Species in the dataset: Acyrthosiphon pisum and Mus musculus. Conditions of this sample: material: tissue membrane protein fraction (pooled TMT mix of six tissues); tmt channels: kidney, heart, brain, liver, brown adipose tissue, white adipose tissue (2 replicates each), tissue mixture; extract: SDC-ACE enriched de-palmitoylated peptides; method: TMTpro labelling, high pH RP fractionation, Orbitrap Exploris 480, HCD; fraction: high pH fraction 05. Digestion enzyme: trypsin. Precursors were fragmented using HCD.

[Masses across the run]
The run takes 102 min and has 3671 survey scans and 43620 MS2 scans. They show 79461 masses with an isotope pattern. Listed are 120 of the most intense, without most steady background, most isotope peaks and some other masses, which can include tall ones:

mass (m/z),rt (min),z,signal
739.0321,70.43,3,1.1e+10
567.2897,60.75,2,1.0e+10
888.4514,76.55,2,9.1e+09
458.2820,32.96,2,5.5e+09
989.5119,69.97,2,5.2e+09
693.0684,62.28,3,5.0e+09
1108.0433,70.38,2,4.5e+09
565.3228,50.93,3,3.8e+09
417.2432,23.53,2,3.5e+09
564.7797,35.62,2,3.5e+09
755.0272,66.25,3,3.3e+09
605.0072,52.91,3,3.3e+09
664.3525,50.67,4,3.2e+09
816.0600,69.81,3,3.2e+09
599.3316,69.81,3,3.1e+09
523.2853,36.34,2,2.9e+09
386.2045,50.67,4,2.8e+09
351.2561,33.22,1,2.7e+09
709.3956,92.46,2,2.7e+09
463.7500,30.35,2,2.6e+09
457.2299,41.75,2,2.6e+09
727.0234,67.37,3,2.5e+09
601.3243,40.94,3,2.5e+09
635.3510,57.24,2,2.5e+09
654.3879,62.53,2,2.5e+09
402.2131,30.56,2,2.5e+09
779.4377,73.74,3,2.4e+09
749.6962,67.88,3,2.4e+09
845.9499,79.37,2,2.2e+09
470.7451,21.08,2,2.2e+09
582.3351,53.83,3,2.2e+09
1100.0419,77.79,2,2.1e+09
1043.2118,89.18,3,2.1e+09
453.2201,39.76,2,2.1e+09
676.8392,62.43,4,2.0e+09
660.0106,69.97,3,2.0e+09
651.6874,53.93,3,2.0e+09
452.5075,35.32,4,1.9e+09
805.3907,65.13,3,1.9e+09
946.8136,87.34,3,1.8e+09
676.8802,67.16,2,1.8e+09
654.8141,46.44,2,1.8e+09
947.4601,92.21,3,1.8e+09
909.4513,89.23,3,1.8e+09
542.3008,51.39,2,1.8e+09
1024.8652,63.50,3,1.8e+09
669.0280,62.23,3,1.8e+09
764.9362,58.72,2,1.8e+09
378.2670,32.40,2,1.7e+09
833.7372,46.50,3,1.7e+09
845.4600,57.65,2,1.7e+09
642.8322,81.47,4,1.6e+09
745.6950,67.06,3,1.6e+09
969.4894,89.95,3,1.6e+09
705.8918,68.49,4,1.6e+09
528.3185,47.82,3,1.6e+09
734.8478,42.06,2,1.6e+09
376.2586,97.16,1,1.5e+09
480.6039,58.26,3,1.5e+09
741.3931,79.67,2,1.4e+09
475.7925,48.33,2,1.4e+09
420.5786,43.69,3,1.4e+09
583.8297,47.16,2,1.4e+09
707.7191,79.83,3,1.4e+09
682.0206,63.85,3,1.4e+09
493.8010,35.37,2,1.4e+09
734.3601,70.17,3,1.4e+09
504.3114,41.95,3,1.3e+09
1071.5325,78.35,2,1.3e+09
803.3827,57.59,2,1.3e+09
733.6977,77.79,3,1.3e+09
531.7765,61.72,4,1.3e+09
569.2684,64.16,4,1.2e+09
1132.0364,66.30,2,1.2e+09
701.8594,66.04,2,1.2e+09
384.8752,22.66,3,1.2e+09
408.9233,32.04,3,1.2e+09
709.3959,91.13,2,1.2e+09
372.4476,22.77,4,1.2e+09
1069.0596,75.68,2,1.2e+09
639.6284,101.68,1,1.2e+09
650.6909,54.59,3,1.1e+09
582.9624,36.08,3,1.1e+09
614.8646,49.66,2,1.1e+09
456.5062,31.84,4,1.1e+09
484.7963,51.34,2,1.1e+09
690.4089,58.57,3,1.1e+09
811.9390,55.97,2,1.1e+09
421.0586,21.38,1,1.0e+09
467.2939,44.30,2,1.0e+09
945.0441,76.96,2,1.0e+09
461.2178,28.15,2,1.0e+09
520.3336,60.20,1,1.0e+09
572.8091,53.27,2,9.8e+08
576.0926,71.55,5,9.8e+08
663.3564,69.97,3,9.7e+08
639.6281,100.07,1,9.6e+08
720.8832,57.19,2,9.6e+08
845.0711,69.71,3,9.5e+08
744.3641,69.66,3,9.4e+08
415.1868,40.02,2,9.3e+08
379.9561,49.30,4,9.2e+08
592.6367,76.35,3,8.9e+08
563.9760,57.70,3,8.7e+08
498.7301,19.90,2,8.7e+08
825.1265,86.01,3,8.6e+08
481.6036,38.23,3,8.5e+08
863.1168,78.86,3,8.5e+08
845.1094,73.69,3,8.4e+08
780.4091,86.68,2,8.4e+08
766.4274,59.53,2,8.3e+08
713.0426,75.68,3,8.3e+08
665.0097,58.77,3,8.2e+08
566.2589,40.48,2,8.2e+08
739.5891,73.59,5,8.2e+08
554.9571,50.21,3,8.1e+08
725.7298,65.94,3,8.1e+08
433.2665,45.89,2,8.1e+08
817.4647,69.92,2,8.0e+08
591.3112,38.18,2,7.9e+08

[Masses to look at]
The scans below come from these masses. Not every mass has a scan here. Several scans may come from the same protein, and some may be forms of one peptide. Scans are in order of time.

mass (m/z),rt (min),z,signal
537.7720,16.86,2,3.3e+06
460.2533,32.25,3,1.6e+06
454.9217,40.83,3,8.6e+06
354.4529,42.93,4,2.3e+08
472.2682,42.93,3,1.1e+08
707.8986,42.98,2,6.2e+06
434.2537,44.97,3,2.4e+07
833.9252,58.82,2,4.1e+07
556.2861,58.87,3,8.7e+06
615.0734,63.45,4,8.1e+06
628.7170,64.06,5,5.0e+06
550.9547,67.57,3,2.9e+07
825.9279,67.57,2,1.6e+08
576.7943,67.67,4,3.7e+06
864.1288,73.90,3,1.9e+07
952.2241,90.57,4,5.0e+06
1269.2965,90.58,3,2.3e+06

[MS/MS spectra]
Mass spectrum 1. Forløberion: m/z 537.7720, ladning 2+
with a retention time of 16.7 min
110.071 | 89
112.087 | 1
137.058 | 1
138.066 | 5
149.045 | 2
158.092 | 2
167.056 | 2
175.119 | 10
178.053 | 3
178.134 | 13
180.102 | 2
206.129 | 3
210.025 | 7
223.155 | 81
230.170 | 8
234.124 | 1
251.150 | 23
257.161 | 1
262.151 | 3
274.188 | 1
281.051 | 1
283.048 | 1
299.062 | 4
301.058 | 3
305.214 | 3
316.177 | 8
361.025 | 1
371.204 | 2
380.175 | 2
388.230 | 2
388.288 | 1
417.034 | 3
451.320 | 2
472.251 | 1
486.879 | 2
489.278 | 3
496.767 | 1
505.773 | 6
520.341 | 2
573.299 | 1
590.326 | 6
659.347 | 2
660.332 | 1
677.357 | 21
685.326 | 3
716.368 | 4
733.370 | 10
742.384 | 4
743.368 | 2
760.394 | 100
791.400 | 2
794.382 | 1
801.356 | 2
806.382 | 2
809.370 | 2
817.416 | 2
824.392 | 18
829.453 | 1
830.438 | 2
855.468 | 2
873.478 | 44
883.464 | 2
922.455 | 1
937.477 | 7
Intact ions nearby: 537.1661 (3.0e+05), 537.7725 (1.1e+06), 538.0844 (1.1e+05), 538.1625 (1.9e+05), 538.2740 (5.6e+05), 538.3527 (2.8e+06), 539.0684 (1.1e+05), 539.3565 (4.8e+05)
First choice: HIM[+15.9949]STTNVR, firm
From: Vesicular glutamate transporter 1 (Slc17a7, Q3TXX4)
Explained peaks: Imm-H at 110.071, Imm-R-NH3 at 112.087, y1-NH3 at 158.092, y1 at 175.119, a2 at 223.155, b2 at 251.150, y2-NH3 at 257.161, y2 at 274.188, y3-NH3 at 371.204, b3-H2O at 380.175, y3 at 388.230, y4-NH3 at 472.251, y4 at 489.278, parent-CH4SO^2 at 505.773, y5-NH3 at 573.299, y5 at 590.326, y6-H2O at 659.347, y6-NH3 at 660.332, y6 at 677.357, y7-CH4SO at 760.394, b7 at 801.356, y7-H2O at 806.382, y7 at 824.392, y8-CH4SO at 873.478, y8 at 937.477

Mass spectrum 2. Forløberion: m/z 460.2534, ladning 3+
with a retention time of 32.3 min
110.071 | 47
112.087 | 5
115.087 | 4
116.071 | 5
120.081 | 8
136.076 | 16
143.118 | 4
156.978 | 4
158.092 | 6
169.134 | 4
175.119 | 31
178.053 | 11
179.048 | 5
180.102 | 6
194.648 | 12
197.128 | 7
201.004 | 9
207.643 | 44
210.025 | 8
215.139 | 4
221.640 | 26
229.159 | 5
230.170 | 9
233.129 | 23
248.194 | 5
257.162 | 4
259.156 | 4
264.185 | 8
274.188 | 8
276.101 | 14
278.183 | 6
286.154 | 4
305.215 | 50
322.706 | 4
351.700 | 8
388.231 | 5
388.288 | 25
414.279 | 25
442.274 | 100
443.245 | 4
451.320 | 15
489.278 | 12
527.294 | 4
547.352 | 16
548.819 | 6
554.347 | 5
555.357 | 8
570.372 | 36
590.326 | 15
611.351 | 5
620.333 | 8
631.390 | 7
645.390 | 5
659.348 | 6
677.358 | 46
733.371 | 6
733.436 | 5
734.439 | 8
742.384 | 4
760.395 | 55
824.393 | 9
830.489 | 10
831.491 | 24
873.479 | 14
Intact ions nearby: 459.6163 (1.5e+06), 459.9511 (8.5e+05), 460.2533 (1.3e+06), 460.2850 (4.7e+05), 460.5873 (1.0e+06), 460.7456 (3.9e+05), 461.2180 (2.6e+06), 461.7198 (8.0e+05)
Compared with scan 1, the neutral mass is about 304.21 Da heavier. Shared peaks include scan 1's y1, y2, y3, y4, y5, y6 and y7. Moved by the same mass: scan 1's b2 to 555.357.
First choice: [+304.2071]-HIM[+15.9949]STTNVR, firm
From: Vesicular glutamate transporter 1 (Slc17a7, Q3TXX4)
Explained peaks: Imm-H at 110.071, Imm-R-NH3 at 112.087, y1-NH3 at 158.092, y1 at 175.119, b1^2 at 221.640, y2-NH3 at 257.162, y2 at 274.188, b2^2 at 278.183, tag ion at 305.215, b3^2 at 351.700, y3 at 388.231, a1 at 414.279, b1 at 442.274, y4 at 489.278, b2 at 555.357, y5 at 590.326, y6-H2O at 659.348, y6 at 677.358, y7-CH4SO at 760.395, y7 at 824.393, y8-CH4SO at 873.479

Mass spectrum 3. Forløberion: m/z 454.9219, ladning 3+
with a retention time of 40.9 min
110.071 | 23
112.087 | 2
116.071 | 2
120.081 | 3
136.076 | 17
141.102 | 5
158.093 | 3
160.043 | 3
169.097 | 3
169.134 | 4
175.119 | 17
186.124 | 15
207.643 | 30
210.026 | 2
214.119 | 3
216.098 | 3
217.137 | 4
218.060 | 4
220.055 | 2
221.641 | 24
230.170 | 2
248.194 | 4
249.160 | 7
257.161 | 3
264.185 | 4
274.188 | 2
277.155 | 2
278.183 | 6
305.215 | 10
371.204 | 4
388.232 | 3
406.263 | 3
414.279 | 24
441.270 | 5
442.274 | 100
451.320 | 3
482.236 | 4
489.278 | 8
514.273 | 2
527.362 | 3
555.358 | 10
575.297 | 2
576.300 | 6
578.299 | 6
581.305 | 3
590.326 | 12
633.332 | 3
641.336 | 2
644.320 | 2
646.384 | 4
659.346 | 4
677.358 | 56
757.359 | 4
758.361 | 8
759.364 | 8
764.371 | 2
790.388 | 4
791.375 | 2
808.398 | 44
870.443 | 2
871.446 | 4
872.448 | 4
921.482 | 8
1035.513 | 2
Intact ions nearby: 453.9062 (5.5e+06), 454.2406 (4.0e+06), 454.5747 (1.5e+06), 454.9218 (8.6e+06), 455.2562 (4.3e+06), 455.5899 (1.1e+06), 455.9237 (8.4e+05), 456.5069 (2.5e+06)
Against scan 2, the neutral mass is about 15.99 Da lighter. Recurring here: scan 2's b2, b2^2, y1, y2, y3, y4, y5 and y6. Shifted by that mass: scan 2's y7 to 808.398.
First choice: [+304.2071]-HIMSTTNVR, firm
From: Vesicular glutamate transporter 1 (Slc17a7, Q3TXX4)
Explained peaks: Imm-H at 110.071, Imm-R-NH3 at 112.087, y1-NH3 at 158.093, y1 at 175.119, int. NV-CO at 186.124, int. NV at 214.119, int. TN at 216.098, b1^2 at 221.641, y2-NH3 at 257.161, y2 at 274.188, b2^2 at 278.183, tag ion at 305.215, y3-NH3 at 371.204, y3 at 388.232, a1 at 414.279, b1 at 442.274, y4 at 489.278, a2 at 527.362, b2 at 555.358, y5 at 590.326, y6-H2O at 659.346, y6 at 677.358, y7-H2O at 790.388, y7-NH3 at 791.375, y7 at 808.398, y8 at 921.482

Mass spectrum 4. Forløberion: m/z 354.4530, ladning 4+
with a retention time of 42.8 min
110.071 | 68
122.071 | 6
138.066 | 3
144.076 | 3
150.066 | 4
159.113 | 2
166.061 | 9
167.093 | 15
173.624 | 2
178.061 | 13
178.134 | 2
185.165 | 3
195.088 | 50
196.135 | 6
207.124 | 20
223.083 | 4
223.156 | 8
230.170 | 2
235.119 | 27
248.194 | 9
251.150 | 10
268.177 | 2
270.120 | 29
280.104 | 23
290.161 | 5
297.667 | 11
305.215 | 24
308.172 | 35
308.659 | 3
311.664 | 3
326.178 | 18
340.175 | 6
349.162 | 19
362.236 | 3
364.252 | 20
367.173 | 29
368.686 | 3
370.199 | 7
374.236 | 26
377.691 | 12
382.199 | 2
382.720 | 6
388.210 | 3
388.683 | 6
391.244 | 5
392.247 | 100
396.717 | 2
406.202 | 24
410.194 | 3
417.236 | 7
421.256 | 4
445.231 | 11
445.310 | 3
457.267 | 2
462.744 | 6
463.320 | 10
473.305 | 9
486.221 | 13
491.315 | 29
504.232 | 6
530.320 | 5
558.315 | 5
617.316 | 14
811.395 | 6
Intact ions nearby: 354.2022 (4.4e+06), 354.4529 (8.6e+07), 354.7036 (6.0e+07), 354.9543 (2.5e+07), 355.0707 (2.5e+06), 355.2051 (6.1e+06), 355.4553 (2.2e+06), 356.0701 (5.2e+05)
First choice: [+304.2071]-SVIGHLHPHGG, firm
From: Isocitrate dehydrogenase [NAD] subunit, mitochondrial (Idh3b, Q91VA7)
Explained peaks: Imm-H at 110.071, int. GH-CO at 167.093, int. GH at 195.088, int. HP-CO at 207.124, int. HL-CO at 223.156, int. HP at 235.119, int. HL at 251.150, y3 at 270.120, tag ion at 305.215, int. IGH at 308.172, y4-H2O at 349.162, a1 at 364.252, y4 at 367.173, y7^2 at 377.691, int. HLH at 388.210, b1 at 392.247, y8^2 at 406.202, int. IGHL at 421.256, int. GHLH at 445.231, y9^2 at 462.744, a2 at 463.320, b2-H2O at 473.305, b2 at 491.315, y5 at 504.232, y6 at 617.316, y8 at 811.395

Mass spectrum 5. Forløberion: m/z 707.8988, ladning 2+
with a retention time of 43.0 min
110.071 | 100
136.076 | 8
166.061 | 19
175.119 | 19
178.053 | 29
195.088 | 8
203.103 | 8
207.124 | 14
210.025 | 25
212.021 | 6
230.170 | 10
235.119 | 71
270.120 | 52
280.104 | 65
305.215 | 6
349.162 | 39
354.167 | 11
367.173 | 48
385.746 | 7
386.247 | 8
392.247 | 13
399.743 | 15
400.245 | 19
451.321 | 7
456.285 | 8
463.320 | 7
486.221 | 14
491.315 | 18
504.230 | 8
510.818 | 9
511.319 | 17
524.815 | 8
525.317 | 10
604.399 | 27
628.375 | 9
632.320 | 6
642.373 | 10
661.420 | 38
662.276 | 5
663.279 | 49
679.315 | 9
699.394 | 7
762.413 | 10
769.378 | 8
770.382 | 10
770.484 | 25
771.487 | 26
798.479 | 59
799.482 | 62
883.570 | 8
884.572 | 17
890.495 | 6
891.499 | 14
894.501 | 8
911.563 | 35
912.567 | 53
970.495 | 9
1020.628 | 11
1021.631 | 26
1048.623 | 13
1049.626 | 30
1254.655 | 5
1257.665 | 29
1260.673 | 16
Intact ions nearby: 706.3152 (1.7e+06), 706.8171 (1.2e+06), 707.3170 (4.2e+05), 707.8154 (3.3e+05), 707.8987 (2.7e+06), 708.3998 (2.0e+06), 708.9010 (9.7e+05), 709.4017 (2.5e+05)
The same neutral mass as scan 4, at another charge and at about the same time. Recurring here: that scan's b1, b2, y3, y4 and y5.
First choice: [+304.2071]-SVIGHLHPHGG, firm
From: Isocitrate dehydrogenase [NAD] subunit, mitochondrial (Idh3b, Q91VA7)
Explained peaks: Imm-H at 110.071, y3 at 270.120, tag ion at 305.215, y4-H2O at 349.162, y4 at 367.173, b1 at 392.247, b5^2 at 399.743, b6^2 at 456.285, a2 at 463.320, b2 at 491.315, y5 at 504.230, b7^2 at 524.815, b7^2 13C at 525.317, b3 at 604.399, b4 at 661.420, a5 at 770.484, b5 at 798.479, a6 at 883.570, b6 at 911.563, a7 at 1020.628, b7 at 1048.623

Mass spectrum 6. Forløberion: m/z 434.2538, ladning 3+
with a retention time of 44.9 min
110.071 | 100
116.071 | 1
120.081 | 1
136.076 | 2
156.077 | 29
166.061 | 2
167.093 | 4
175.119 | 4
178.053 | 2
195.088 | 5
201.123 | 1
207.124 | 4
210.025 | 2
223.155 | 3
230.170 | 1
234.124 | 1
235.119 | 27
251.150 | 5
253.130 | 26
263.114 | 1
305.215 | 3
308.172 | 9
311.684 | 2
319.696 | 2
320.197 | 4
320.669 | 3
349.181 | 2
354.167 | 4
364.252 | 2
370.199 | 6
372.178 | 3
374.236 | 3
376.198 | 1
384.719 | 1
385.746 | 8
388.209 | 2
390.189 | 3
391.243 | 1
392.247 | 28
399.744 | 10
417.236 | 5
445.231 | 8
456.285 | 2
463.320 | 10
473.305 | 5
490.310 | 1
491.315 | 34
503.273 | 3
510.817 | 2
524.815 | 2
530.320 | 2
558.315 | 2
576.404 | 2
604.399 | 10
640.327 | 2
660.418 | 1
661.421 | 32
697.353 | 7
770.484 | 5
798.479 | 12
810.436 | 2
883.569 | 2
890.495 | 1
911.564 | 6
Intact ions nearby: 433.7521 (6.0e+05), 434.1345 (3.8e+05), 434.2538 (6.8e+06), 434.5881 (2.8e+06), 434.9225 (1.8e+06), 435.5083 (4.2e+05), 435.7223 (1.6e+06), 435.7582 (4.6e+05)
Against scan 4, the neutral mass is about 114.04 Da lighter. The peaks in common include that scan's b1 and b2. Shifted by that mass, divided by the ion's charge: scan 4's y3 to 156.077 (y1 here), y4 to 253.130 (y2 here), y5 to 390.189 (y3 here), y6 to 503.273 (y4 here), y7^2 to 320.669 (y5^2 here).
First choice: [+304.2071]-SVIGHLHPH, firm
From: Isocitrate dehydrogenase [NAD] subunit, mitochondrial (Idh3b, Q91VA7)
Explained peaks: Imm-H at 110.071, y1 at 156.077, int. GH-CO at 167.093, int. GH at 195.088, int. HL-CO at 223.155, y2-H2O at 235.119, int. HL at 251.150, y2 at 253.130, tag ion at 305.215, int. IGH at 308.172, y5^2 at 320.669, y6^2 at 349.181, a1 at 364.252, y3-H2O at 372.178, int. HLH at 388.209, y3 at 390.189, b1 at 392.247, b5^2 at 399.744, int. GHLH at 445.231, b6^2 at 456.285, a2 at 463.320, b2-H2O at 473.305, b2 at 491.315, y4 at 503.273, b7^2 at 524.815, a3 at 576.404, b3 at 604.399, y5 at 640.327, b4 at 661.421, y6 at 697.353, a5 at 770.484, b5 at 798.479, y7 at 810.436, a6 at 883.569, b6 at 911.564

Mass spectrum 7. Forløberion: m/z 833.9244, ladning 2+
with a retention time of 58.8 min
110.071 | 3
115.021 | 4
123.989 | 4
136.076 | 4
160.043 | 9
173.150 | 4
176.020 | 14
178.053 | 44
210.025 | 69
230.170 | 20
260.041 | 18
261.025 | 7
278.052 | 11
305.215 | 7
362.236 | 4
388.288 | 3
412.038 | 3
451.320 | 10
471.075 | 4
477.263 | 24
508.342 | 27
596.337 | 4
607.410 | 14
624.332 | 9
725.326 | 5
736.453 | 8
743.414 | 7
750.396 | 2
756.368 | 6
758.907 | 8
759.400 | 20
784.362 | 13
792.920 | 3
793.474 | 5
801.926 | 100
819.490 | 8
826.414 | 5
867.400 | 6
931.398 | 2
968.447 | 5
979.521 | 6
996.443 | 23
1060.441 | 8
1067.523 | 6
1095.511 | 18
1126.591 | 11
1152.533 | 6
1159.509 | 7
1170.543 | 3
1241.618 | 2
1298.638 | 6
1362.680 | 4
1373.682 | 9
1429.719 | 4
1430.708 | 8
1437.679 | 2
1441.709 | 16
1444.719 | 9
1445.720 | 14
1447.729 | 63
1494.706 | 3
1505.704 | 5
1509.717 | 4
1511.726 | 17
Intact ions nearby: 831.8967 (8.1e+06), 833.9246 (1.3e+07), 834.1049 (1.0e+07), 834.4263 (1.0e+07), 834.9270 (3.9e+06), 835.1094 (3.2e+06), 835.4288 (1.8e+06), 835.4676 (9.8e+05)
First choice: [+304.2071]-GDFC[+57.0215]M[+15.9949]EVGK[+304.2071], firm
From: Nucleoside diphosphate kinase 3 (Nme3, Q9WV85)
Explained peaks: tag ion at 305.215, b1 at 362.236, y1 at 451.320, b2 at 477.263, y2 at 508.342, a3 at 596.337, y3 at 607.410, b3 at 624.332, y4 at 736.453, a4 at 756.368, b4 at 784.362, parent-CH4SO^2 at 801.926, y5-CH4SO at 819.490, b5-CH4SO at 867.400, b5 at 931.398, y6-CH4SO at 979.521, b6-CH4SO at 996.443, b6 at 1060.441, b7-CH4SO at 1095.511, y7-CH4SO at 1126.591, b8-CH4SO at 1152.533, b7 at 1159.509, y8-CH4SO at 1241.618

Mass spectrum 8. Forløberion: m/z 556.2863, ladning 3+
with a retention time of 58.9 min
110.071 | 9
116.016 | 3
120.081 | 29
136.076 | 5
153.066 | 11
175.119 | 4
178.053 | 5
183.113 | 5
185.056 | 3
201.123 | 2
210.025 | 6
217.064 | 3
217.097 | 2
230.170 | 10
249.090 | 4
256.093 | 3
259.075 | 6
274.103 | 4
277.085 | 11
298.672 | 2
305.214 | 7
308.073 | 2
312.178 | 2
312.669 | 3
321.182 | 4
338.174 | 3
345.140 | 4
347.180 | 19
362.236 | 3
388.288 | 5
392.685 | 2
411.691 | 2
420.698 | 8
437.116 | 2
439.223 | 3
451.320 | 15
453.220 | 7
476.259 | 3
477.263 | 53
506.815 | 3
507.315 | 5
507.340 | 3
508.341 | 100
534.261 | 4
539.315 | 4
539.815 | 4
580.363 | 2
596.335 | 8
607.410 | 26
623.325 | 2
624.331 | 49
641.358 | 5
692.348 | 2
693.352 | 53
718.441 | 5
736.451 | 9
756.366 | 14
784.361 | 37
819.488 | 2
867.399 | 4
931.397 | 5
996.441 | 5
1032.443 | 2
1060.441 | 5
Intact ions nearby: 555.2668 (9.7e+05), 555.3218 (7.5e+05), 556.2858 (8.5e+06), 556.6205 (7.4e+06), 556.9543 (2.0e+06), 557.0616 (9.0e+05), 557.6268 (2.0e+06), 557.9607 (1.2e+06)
The same neutral mass as scan 7, in a different charge state and at about the same time. Recurring here: scan 7's b3, b4, b5, b6, y1, y2, y3 and y4.
First choice: [+304.2071]-GDFC[+57.0215]M[+15.9949]EVGK[+304.2071], firm
From: Nucleoside diphosphate kinase 3 (Nme3, Q9WV85)
Explained peaks: Imm-F at 120.081, int. M[+15.9949]E-CO at 249.090, int. M[+15.9949]E-H2O at 259.075, int. M[+15.9949]E at 277.085, tag ion at 305.214, int. C[+57.0215]M[+15.9949] at 308.073, b1 at 362.236, int. C[+57.0215]M[+15.9949]E at 437.116, y1 at 451.320, b2 at 477.263, y2 at 508.341, a3 at 596.335, y3 at 607.410, b3 at 624.331, y4-H2O at 718.441, y4 at 736.451, a4 at 756.366, b4 at 784.361, y5-CH4SO at 819.488, b5-CH4SO at 867.399, b5 at 931.397, b6-CH4SO at 996.441, a6 at 1032.443, b6 at 1060.441

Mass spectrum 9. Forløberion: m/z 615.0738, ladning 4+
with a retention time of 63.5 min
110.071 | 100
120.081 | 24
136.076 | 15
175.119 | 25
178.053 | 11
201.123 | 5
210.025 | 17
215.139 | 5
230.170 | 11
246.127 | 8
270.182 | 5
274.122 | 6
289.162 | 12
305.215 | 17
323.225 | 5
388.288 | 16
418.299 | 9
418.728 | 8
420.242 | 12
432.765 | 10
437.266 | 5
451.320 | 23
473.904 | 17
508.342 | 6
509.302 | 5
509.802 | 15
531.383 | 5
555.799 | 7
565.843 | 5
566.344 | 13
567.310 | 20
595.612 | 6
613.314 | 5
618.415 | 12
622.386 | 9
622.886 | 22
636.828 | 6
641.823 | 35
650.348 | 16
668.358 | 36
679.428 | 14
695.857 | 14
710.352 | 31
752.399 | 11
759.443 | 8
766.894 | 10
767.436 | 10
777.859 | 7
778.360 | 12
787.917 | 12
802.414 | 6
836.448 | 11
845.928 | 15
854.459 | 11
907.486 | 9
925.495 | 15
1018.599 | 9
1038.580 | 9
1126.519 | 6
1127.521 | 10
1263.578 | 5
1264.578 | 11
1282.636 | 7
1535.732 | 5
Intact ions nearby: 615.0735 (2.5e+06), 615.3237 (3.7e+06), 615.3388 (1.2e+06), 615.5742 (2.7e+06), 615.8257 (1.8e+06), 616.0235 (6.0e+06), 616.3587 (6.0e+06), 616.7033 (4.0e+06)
First choice: [+304.2071]-DFTVSALHGDMDQK[+304.2071]ER, firm
From: Eukaryotic initiation factor 4A-II (Eif4a2, P10630)
Explained peaks: Imm-H at 110.071, Imm-F at 120.081, y1 at 175.119, int. TV at 201.123, tag ion at 305.215, b1 at 420.242, y4^2 at 432.765, y9^3 at 473.904, y6^2 at 555.799, b2 at 567.310, y7^2 at 613.314, y8^2 at 641.823, b3-H2O at 650.348, b3 at 668.358, y9^2 at 710.352, y10^2 at 766.894, y11^2 at 802.414, b5-H2O at 836.448, y12^2 at 845.928, b5 at 854.459, b6-H2O at 907.486, b6 at 925.495, b7 at 1038.580, y8 at 1282.636

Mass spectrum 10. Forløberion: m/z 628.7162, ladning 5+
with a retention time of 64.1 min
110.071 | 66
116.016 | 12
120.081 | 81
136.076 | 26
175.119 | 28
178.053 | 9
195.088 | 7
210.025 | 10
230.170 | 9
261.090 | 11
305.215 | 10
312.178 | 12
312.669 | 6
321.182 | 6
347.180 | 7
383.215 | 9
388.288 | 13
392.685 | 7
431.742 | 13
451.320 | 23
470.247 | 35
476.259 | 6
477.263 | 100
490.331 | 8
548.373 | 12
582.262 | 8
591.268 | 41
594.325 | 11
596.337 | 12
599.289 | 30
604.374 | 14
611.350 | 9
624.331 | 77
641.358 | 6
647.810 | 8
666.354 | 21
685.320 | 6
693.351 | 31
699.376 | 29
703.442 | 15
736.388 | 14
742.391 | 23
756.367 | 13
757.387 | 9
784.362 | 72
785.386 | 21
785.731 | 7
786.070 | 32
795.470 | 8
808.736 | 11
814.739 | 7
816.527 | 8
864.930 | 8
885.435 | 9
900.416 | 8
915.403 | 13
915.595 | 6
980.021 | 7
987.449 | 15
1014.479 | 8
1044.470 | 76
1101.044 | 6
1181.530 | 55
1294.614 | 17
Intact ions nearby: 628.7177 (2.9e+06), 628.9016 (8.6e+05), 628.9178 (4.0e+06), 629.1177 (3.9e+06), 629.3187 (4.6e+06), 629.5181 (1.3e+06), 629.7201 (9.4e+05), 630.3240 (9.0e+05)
Compared with scan 8, the neutral mass is about 1472.71 Da heavier. The peaks in common include scan 8's b2, b3 and b4.
First choice: [+304.2071]-GDFC[+57.0215]MEVGK[+304.2071]NVIHGSDSVESAHR, firm
From: Nucleoside diphosphate kinase 3 (Nme3, Q9WV85)
Explained peaks: Imm-H at 110.071, Imm-F at 120.081, y1 at 175.119, int. HG at 195.088, int. ME at 261.090, tag ion at 305.215, y2 at 312.178, y3 at 383.215, y4 at 470.247, b2 at 477.263, int. GK[+304.2071] at 490.331, y5-NH3 at 582.262, y11^2 at 591.268, a3 at 596.337, y5 at 599.289, int. GK[+304.2071]N at 604.374, b3 at 624.331, y12^2 at 647.810, y16^3 at 666.354, int. VGK[+304.2071]N at 703.442, y18^3 at 742.391, a4 at 756.367, b4 at 784.362, y7 at 785.386, b16^3 at 785.731, y19^3 at 786.070, b17^3 at 814.739, b10-H2O^2 at 864.930, y8 at 900.416, b5 at 915.403, b12^2 at 980.021, y9 at 987.449, y10 at 1044.470, y11 at 1181.530, y12 at 1294.614

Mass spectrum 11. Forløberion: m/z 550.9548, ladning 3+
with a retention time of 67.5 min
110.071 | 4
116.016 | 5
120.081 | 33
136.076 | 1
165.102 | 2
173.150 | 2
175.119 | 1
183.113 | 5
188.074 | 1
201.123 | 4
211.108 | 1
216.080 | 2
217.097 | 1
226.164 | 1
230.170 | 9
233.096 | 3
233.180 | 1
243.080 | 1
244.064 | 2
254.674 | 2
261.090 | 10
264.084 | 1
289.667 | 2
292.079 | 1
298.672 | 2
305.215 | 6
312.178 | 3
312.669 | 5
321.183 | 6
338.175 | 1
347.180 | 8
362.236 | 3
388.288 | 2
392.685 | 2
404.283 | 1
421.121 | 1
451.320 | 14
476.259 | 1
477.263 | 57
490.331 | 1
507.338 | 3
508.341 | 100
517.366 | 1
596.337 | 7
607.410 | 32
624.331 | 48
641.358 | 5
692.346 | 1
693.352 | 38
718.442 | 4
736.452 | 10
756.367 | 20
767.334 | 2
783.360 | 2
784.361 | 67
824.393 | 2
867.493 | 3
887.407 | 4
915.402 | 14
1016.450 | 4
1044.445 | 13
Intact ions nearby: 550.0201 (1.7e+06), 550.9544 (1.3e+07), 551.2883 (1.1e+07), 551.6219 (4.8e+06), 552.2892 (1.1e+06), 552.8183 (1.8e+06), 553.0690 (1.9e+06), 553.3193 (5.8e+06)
Relative to scan 7, the neutral mass is about 15.99 Da lighter. Recurring here: scan 7's b1, b2, b3, b4, y1, y2, y3 and y4. Shifted by that mass: that scan's b5 to 915.402, b6 to 1044.445.
First choice: [+304.2071]-GDFC[+57.0215]MEVGK[+304.2071], firm
From: Nucleoside diphosphate kinase 3 (Nme3, Q9WV85)
Explained peaks: Imm-F at 120.081, y1^2 at 226.164, int. ME-CO at 233.096, int. ME-H2O at 243.080, y2^2 at 254.674, int. ME at 261.090, int. C[+57.0215]M-CO at 264.084, int. C[+57.0215]M at 292.079, tag ion at 305.215, b1 at 362.236, int. C[+57.0215]ME at 421.121, y1 at 451.320, b2 at 477.263, y2-H2O at 490.331, y2 at 508.341, a3 at 596.337, y3 at 607.410, b3 at 624.331, y4-H2O at 718.442, y4 at 736.452, a4 at 756.367, b4 at 784.361, y5 at 867.493, a5 at 887.407, b5 at 915.402, a6 at 1016.450, b6 at 1044.445

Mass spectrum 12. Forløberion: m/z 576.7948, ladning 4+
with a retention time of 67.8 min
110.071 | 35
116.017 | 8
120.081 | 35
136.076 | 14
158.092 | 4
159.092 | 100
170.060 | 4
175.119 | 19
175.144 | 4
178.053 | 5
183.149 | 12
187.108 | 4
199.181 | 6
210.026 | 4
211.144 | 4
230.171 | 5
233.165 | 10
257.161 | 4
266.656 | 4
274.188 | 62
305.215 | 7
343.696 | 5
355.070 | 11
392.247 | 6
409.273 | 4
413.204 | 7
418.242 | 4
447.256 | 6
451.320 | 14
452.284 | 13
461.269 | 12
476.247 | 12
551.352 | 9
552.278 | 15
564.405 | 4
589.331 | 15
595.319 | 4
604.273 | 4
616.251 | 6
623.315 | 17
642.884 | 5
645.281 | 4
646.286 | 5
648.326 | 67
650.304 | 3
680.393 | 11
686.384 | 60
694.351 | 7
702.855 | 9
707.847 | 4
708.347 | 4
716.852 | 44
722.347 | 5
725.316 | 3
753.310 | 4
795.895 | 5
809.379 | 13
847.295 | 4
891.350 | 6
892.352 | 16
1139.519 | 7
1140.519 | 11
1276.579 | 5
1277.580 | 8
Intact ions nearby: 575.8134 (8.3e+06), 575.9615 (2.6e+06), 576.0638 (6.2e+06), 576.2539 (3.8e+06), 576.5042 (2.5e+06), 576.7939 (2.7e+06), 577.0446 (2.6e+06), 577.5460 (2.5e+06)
First choice: [+304.2071]-FVEPC[+57.0215]RSDHWPLSDVR, firm
From: Acidic fibroblast growth factor intracellular-binding protein (Fibp, Q9JI19)
Explained peaks: Imm-H at 110.071, Imm-F at 120.081, y1-NH3 at 158.092, Imm-W at 159.092, y1 at 175.119, int. PL-CO at 183.149, int. PL at 211.144, y2-NH3 at 257.161, y2 at 274.188, tag ion at 305.215, y6^2 at 343.696, int. PLSD at 413.204, b1 at 452.284, y4 at 476.247, b2 at 551.352, y5 at 589.331, int. PC[+57.0215]RSD at 616.251, b8^2 at 648.326, b3 at 680.393, y6 at 686.384, b9-H2O^2 at 707.847, b9-H2O^2 13C at 708.347, b9^2 at 716.852, int. PC[+57.0215]RSDH at 753.310

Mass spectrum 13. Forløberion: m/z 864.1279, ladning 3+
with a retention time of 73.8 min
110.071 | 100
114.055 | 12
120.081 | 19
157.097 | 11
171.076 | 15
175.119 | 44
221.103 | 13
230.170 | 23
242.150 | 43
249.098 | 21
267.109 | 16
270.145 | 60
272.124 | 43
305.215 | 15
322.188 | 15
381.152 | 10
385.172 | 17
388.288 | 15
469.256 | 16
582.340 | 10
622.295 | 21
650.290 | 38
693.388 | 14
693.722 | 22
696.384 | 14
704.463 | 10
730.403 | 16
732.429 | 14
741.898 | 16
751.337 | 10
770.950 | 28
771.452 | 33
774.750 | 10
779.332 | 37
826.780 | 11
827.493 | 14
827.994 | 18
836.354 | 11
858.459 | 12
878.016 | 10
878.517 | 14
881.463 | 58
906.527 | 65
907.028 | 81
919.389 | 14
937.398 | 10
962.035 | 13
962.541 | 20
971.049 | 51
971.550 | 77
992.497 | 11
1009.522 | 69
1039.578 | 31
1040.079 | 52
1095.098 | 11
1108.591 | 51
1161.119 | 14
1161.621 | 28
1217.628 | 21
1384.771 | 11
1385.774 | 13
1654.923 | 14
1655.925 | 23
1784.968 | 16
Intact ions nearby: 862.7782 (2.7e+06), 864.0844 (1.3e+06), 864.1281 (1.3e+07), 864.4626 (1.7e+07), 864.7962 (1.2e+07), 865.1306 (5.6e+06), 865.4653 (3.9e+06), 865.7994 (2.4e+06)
First choice: [+42.0106]-AGVDQHEGTIK[+304.2071]VQGQNLFFR, firm
From: Putative protein-lysine deacylase ABHD14B (Abhd14b, E9QN99)
Explained peaks: Imm-H at 110.071, b1 at 114.055, Imm-F at 120.081, int. GV at 157.097, b2 at 171.076, y1 at 175.119, a3 at 242.150, int. HE-H2O at 249.098, int. HE at 267.109, b3 at 270.145, int. GVD at 272.124, tag ion at 305.215, y2 at 322.188, int. DQH at 381.152, b4 at 385.172, y3 at 469.256, y4 at 582.340, a6 at 622.295, b6 at 650.290, y5 at 696.384, int. GTIK[+304.2071] at 704.463, b11^2 at 741.898, a7 at 751.337, y10^2 at 770.950, y10^2 13C at 771.452, b7 at 779.332, y11^2 at 827.493, y11^2 13C at 827.994, b8 at 836.354, parent-NH3^3 at 858.459, y12^2 at 878.016, y12^2 13C at 878.517, y7 at 881.463, y13^2 at 906.527, y13^2 13C at 907.028, b9-H2O at 919.389, b9 at 937.398, y14-H2O^2 at 962.035, y14-NH3^2 at 962.541, y14^2 at 971.049, y14^2 13C at 971.550, y8-NH3 at 992.497, y8 at 1009.522, y15^2 at 1039.578, y15^2 13C at 1040.079, y16-NH3^2 at 1095.098, y9 at 1108.591, y17^2 at 1161.119, y17^2 13C at 1161.621

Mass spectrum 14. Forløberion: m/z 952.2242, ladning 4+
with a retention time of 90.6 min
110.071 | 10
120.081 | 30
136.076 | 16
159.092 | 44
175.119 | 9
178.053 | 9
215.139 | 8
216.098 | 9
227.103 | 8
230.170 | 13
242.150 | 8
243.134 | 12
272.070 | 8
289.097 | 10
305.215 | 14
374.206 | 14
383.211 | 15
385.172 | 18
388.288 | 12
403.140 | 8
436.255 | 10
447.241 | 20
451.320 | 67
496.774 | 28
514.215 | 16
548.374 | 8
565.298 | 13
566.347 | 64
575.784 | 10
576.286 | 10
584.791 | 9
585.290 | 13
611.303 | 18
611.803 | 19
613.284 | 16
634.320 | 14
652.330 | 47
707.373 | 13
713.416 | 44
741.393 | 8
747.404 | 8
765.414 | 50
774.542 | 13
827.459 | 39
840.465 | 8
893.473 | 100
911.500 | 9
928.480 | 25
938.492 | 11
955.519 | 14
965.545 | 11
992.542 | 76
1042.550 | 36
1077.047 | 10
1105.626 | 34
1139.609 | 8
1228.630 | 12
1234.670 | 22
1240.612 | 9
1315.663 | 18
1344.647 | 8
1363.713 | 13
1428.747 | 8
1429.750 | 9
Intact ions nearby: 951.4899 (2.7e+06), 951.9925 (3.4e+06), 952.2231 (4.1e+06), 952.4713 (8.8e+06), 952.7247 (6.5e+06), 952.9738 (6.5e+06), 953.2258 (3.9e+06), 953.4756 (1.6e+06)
First choice: [+304.2071]-MESIQVLEEC[+57.0215]QNPTADEVLSWSQNFDK[+304.2071], firm
From: Regulator of G-protein signaling 17 (Rgs17, Q9QZB0)
Explained peaks: Imm-F at 120.081, Imm-W at 159.092, int. LE-CO at 215.139, int. SQ at 216.098, int. IQ at 242.150, int. LE at 243.134, int. C[+57.0215]Q at 289.097, tag ion at 305.215, int. PTAD at 385.172, int. C[+57.0215]QN at 403.140, b1 at 436.255, y1 at 451.320, int. PTADE at 514.215, b2 at 565.298, y2 at 566.347, int. PTADEV at 613.284, b3-H2O at 634.320, b3 at 652.330, y3 at 713.416, b4-H2O at 747.404, b4 at 765.414, y4 at 827.459, b5 at 893.473, y5-NH3 at 938.492, y5 at 955.519, b6 at 992.542, y6 at 1042.550, b7 at 1105.626, y7 at 1228.630, b8 at 1234.670, y8 at 1315.663, b9 at 1363.713, y9 at 1428.747, y9 13C at 1429.750

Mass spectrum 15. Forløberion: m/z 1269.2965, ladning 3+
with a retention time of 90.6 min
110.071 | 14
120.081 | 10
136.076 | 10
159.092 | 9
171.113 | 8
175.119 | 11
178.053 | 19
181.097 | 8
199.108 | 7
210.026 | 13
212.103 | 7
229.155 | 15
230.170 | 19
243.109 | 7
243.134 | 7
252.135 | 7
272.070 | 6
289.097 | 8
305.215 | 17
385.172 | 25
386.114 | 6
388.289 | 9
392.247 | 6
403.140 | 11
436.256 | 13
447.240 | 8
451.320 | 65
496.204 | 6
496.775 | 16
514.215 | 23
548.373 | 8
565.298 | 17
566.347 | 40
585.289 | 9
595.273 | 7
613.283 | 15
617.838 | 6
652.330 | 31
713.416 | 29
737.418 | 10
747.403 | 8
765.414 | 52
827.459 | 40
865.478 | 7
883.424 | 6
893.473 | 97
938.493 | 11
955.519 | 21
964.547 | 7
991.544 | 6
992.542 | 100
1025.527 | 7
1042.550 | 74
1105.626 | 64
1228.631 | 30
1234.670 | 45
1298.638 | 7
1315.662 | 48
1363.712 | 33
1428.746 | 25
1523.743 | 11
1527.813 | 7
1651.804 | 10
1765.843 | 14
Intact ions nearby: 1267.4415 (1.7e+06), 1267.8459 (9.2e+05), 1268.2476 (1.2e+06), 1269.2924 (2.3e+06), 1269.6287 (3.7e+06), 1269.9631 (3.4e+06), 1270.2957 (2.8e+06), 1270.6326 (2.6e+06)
Same neutral mass as scan 14, at another charge and at about the same time. Shared peaks include that scan's y2, y3, y4, y5, y6, y7, y8 and y9.
First choice: [+304.2071]-MESIQVLEEC[+57.0215]QNPTADEVLSWSQNFDK[+304.2071], firm
From: Regulator of G-protein signaling 17 (Rgs17, Q9QZB0)
Explained peaks: Imm-F at 120.081, Imm-W at 159.092, int. PT-CO at 171.113, int. PT-H2O at 181.097, int. PT at 199.108, int. NP at 212.103, int. QN at 243.109, int. LE at 243.134, int. C[+57.0215]Q at 289.097, tag ion at 305.215, int. PTAD at 385.172, int. C[+57.0215]QN at 403.140, b1 at 436.256, y1 at 451.320, int. PTADE at 514.215, b2 at 565.298, y2 at 566.347, int. PTADEV at 613.283, b3 at 652.330, y3 at 713.416, a4 at 737.418, b4-H2O at 747.403, b4 at 765.414, y4 at 827.459, a5 at 865.478, b5 at 893.473, y5-NH3 at 938.493, y5 at 955.519, a6 at 964.547, b6 at 992.542, y6-NH3 at 1025.527, y6 at 1042.550, b7 at 1105.626, y7 at 1228.631, b8 at 1234.670, y8-NH3 at 1298.638, y8 at 1315.662, b9 at 1363.712, y9 at 1428.746, b10 at 1523.743, y10 at 1527.813, b11 at 1651.804, b12 at 1765.843

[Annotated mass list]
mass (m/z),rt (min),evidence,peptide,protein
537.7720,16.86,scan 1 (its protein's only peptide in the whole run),HIM[+15.9949]STTNVR,Slc17a7 (rests on one peptide)
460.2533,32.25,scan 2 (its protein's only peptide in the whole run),[+304.2071]-HIM[+15.9949]STTNVR,Slc17a7 (rests on one peptide)
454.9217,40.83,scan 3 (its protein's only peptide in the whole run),[+304.2071]-HIMSTTNVR,Slc17a7 (rests on one peptide)
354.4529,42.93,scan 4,[+304.2071]-SVIGHLHPHGG,Idh3b
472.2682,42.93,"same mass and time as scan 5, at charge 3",[+304.2071]-SVIGHLHPHGG,Idh3b
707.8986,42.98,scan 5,[+304.2071]-SVIGHLHPHGG,Idh3b
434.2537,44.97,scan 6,[+304.2071]-SVIGHLHPH,Idh3b
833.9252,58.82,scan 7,[+304.2071]-GDFC[+57.0215]M[+15.9949]EVGK[+304.2071],Nme3
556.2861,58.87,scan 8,[+304.2071]-GDFC[+57.0215]M[+15.9949]EVGK[+304.2071],Nme3
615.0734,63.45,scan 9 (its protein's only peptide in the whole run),[+304.2071]-DFTVSALHGDMDQK[+304.2071]ER,Eif4a2 (rests on one peptide)
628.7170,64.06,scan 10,[+304.2071]-GDFC[+57.0215]MEVGK[+304.2071]NVIHGSDSVESAHR,Nme3
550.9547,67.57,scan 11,[+304.2071]-GDFC[+57.0215]MEVGK[+304.2071],Nme3
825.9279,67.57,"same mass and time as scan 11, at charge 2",[+304.2071]-GDFC[+57.0215]MEVGK[+304.2071],Nme3
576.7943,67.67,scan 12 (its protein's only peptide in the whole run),[+304.2071]-FVEPC[+57.0215]RSDHWPLSDVR,Fibp (rests on one peptide)
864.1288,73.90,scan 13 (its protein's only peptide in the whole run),[+42.0106]-AGVDQHEGTIK[+304.2071]VQGQNLFFR,Abhd14b (rests on one peptide)
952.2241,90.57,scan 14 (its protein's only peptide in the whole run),[+304.2071]-MESIQVLEEC[+57.0215]QNPTADEVLSWSQNFDK[+304.2071],Rgs17 (rests on one peptide)
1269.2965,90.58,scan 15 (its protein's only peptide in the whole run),[+304.2071]-MESIQVLEEC[+57.0215]QNPTADEVLSWSQNFDK[+304.2071],Rgs17 (rests on one peptide)

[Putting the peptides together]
- Scans 4, 5 and 6: 2 peptides of Isocitrate dehydrogenase [NAD] subunit, mitochondrial (Idh3b, Q91VA7). These scans cover residues 374-384 of its 384 residues.
- Scans 7, 8, 10 and 11: 2 peptides of Nucleoside diphosphate kinase 3 (Nme3, Q9WV85). These scans cover residues 123-145 of its 169 residues.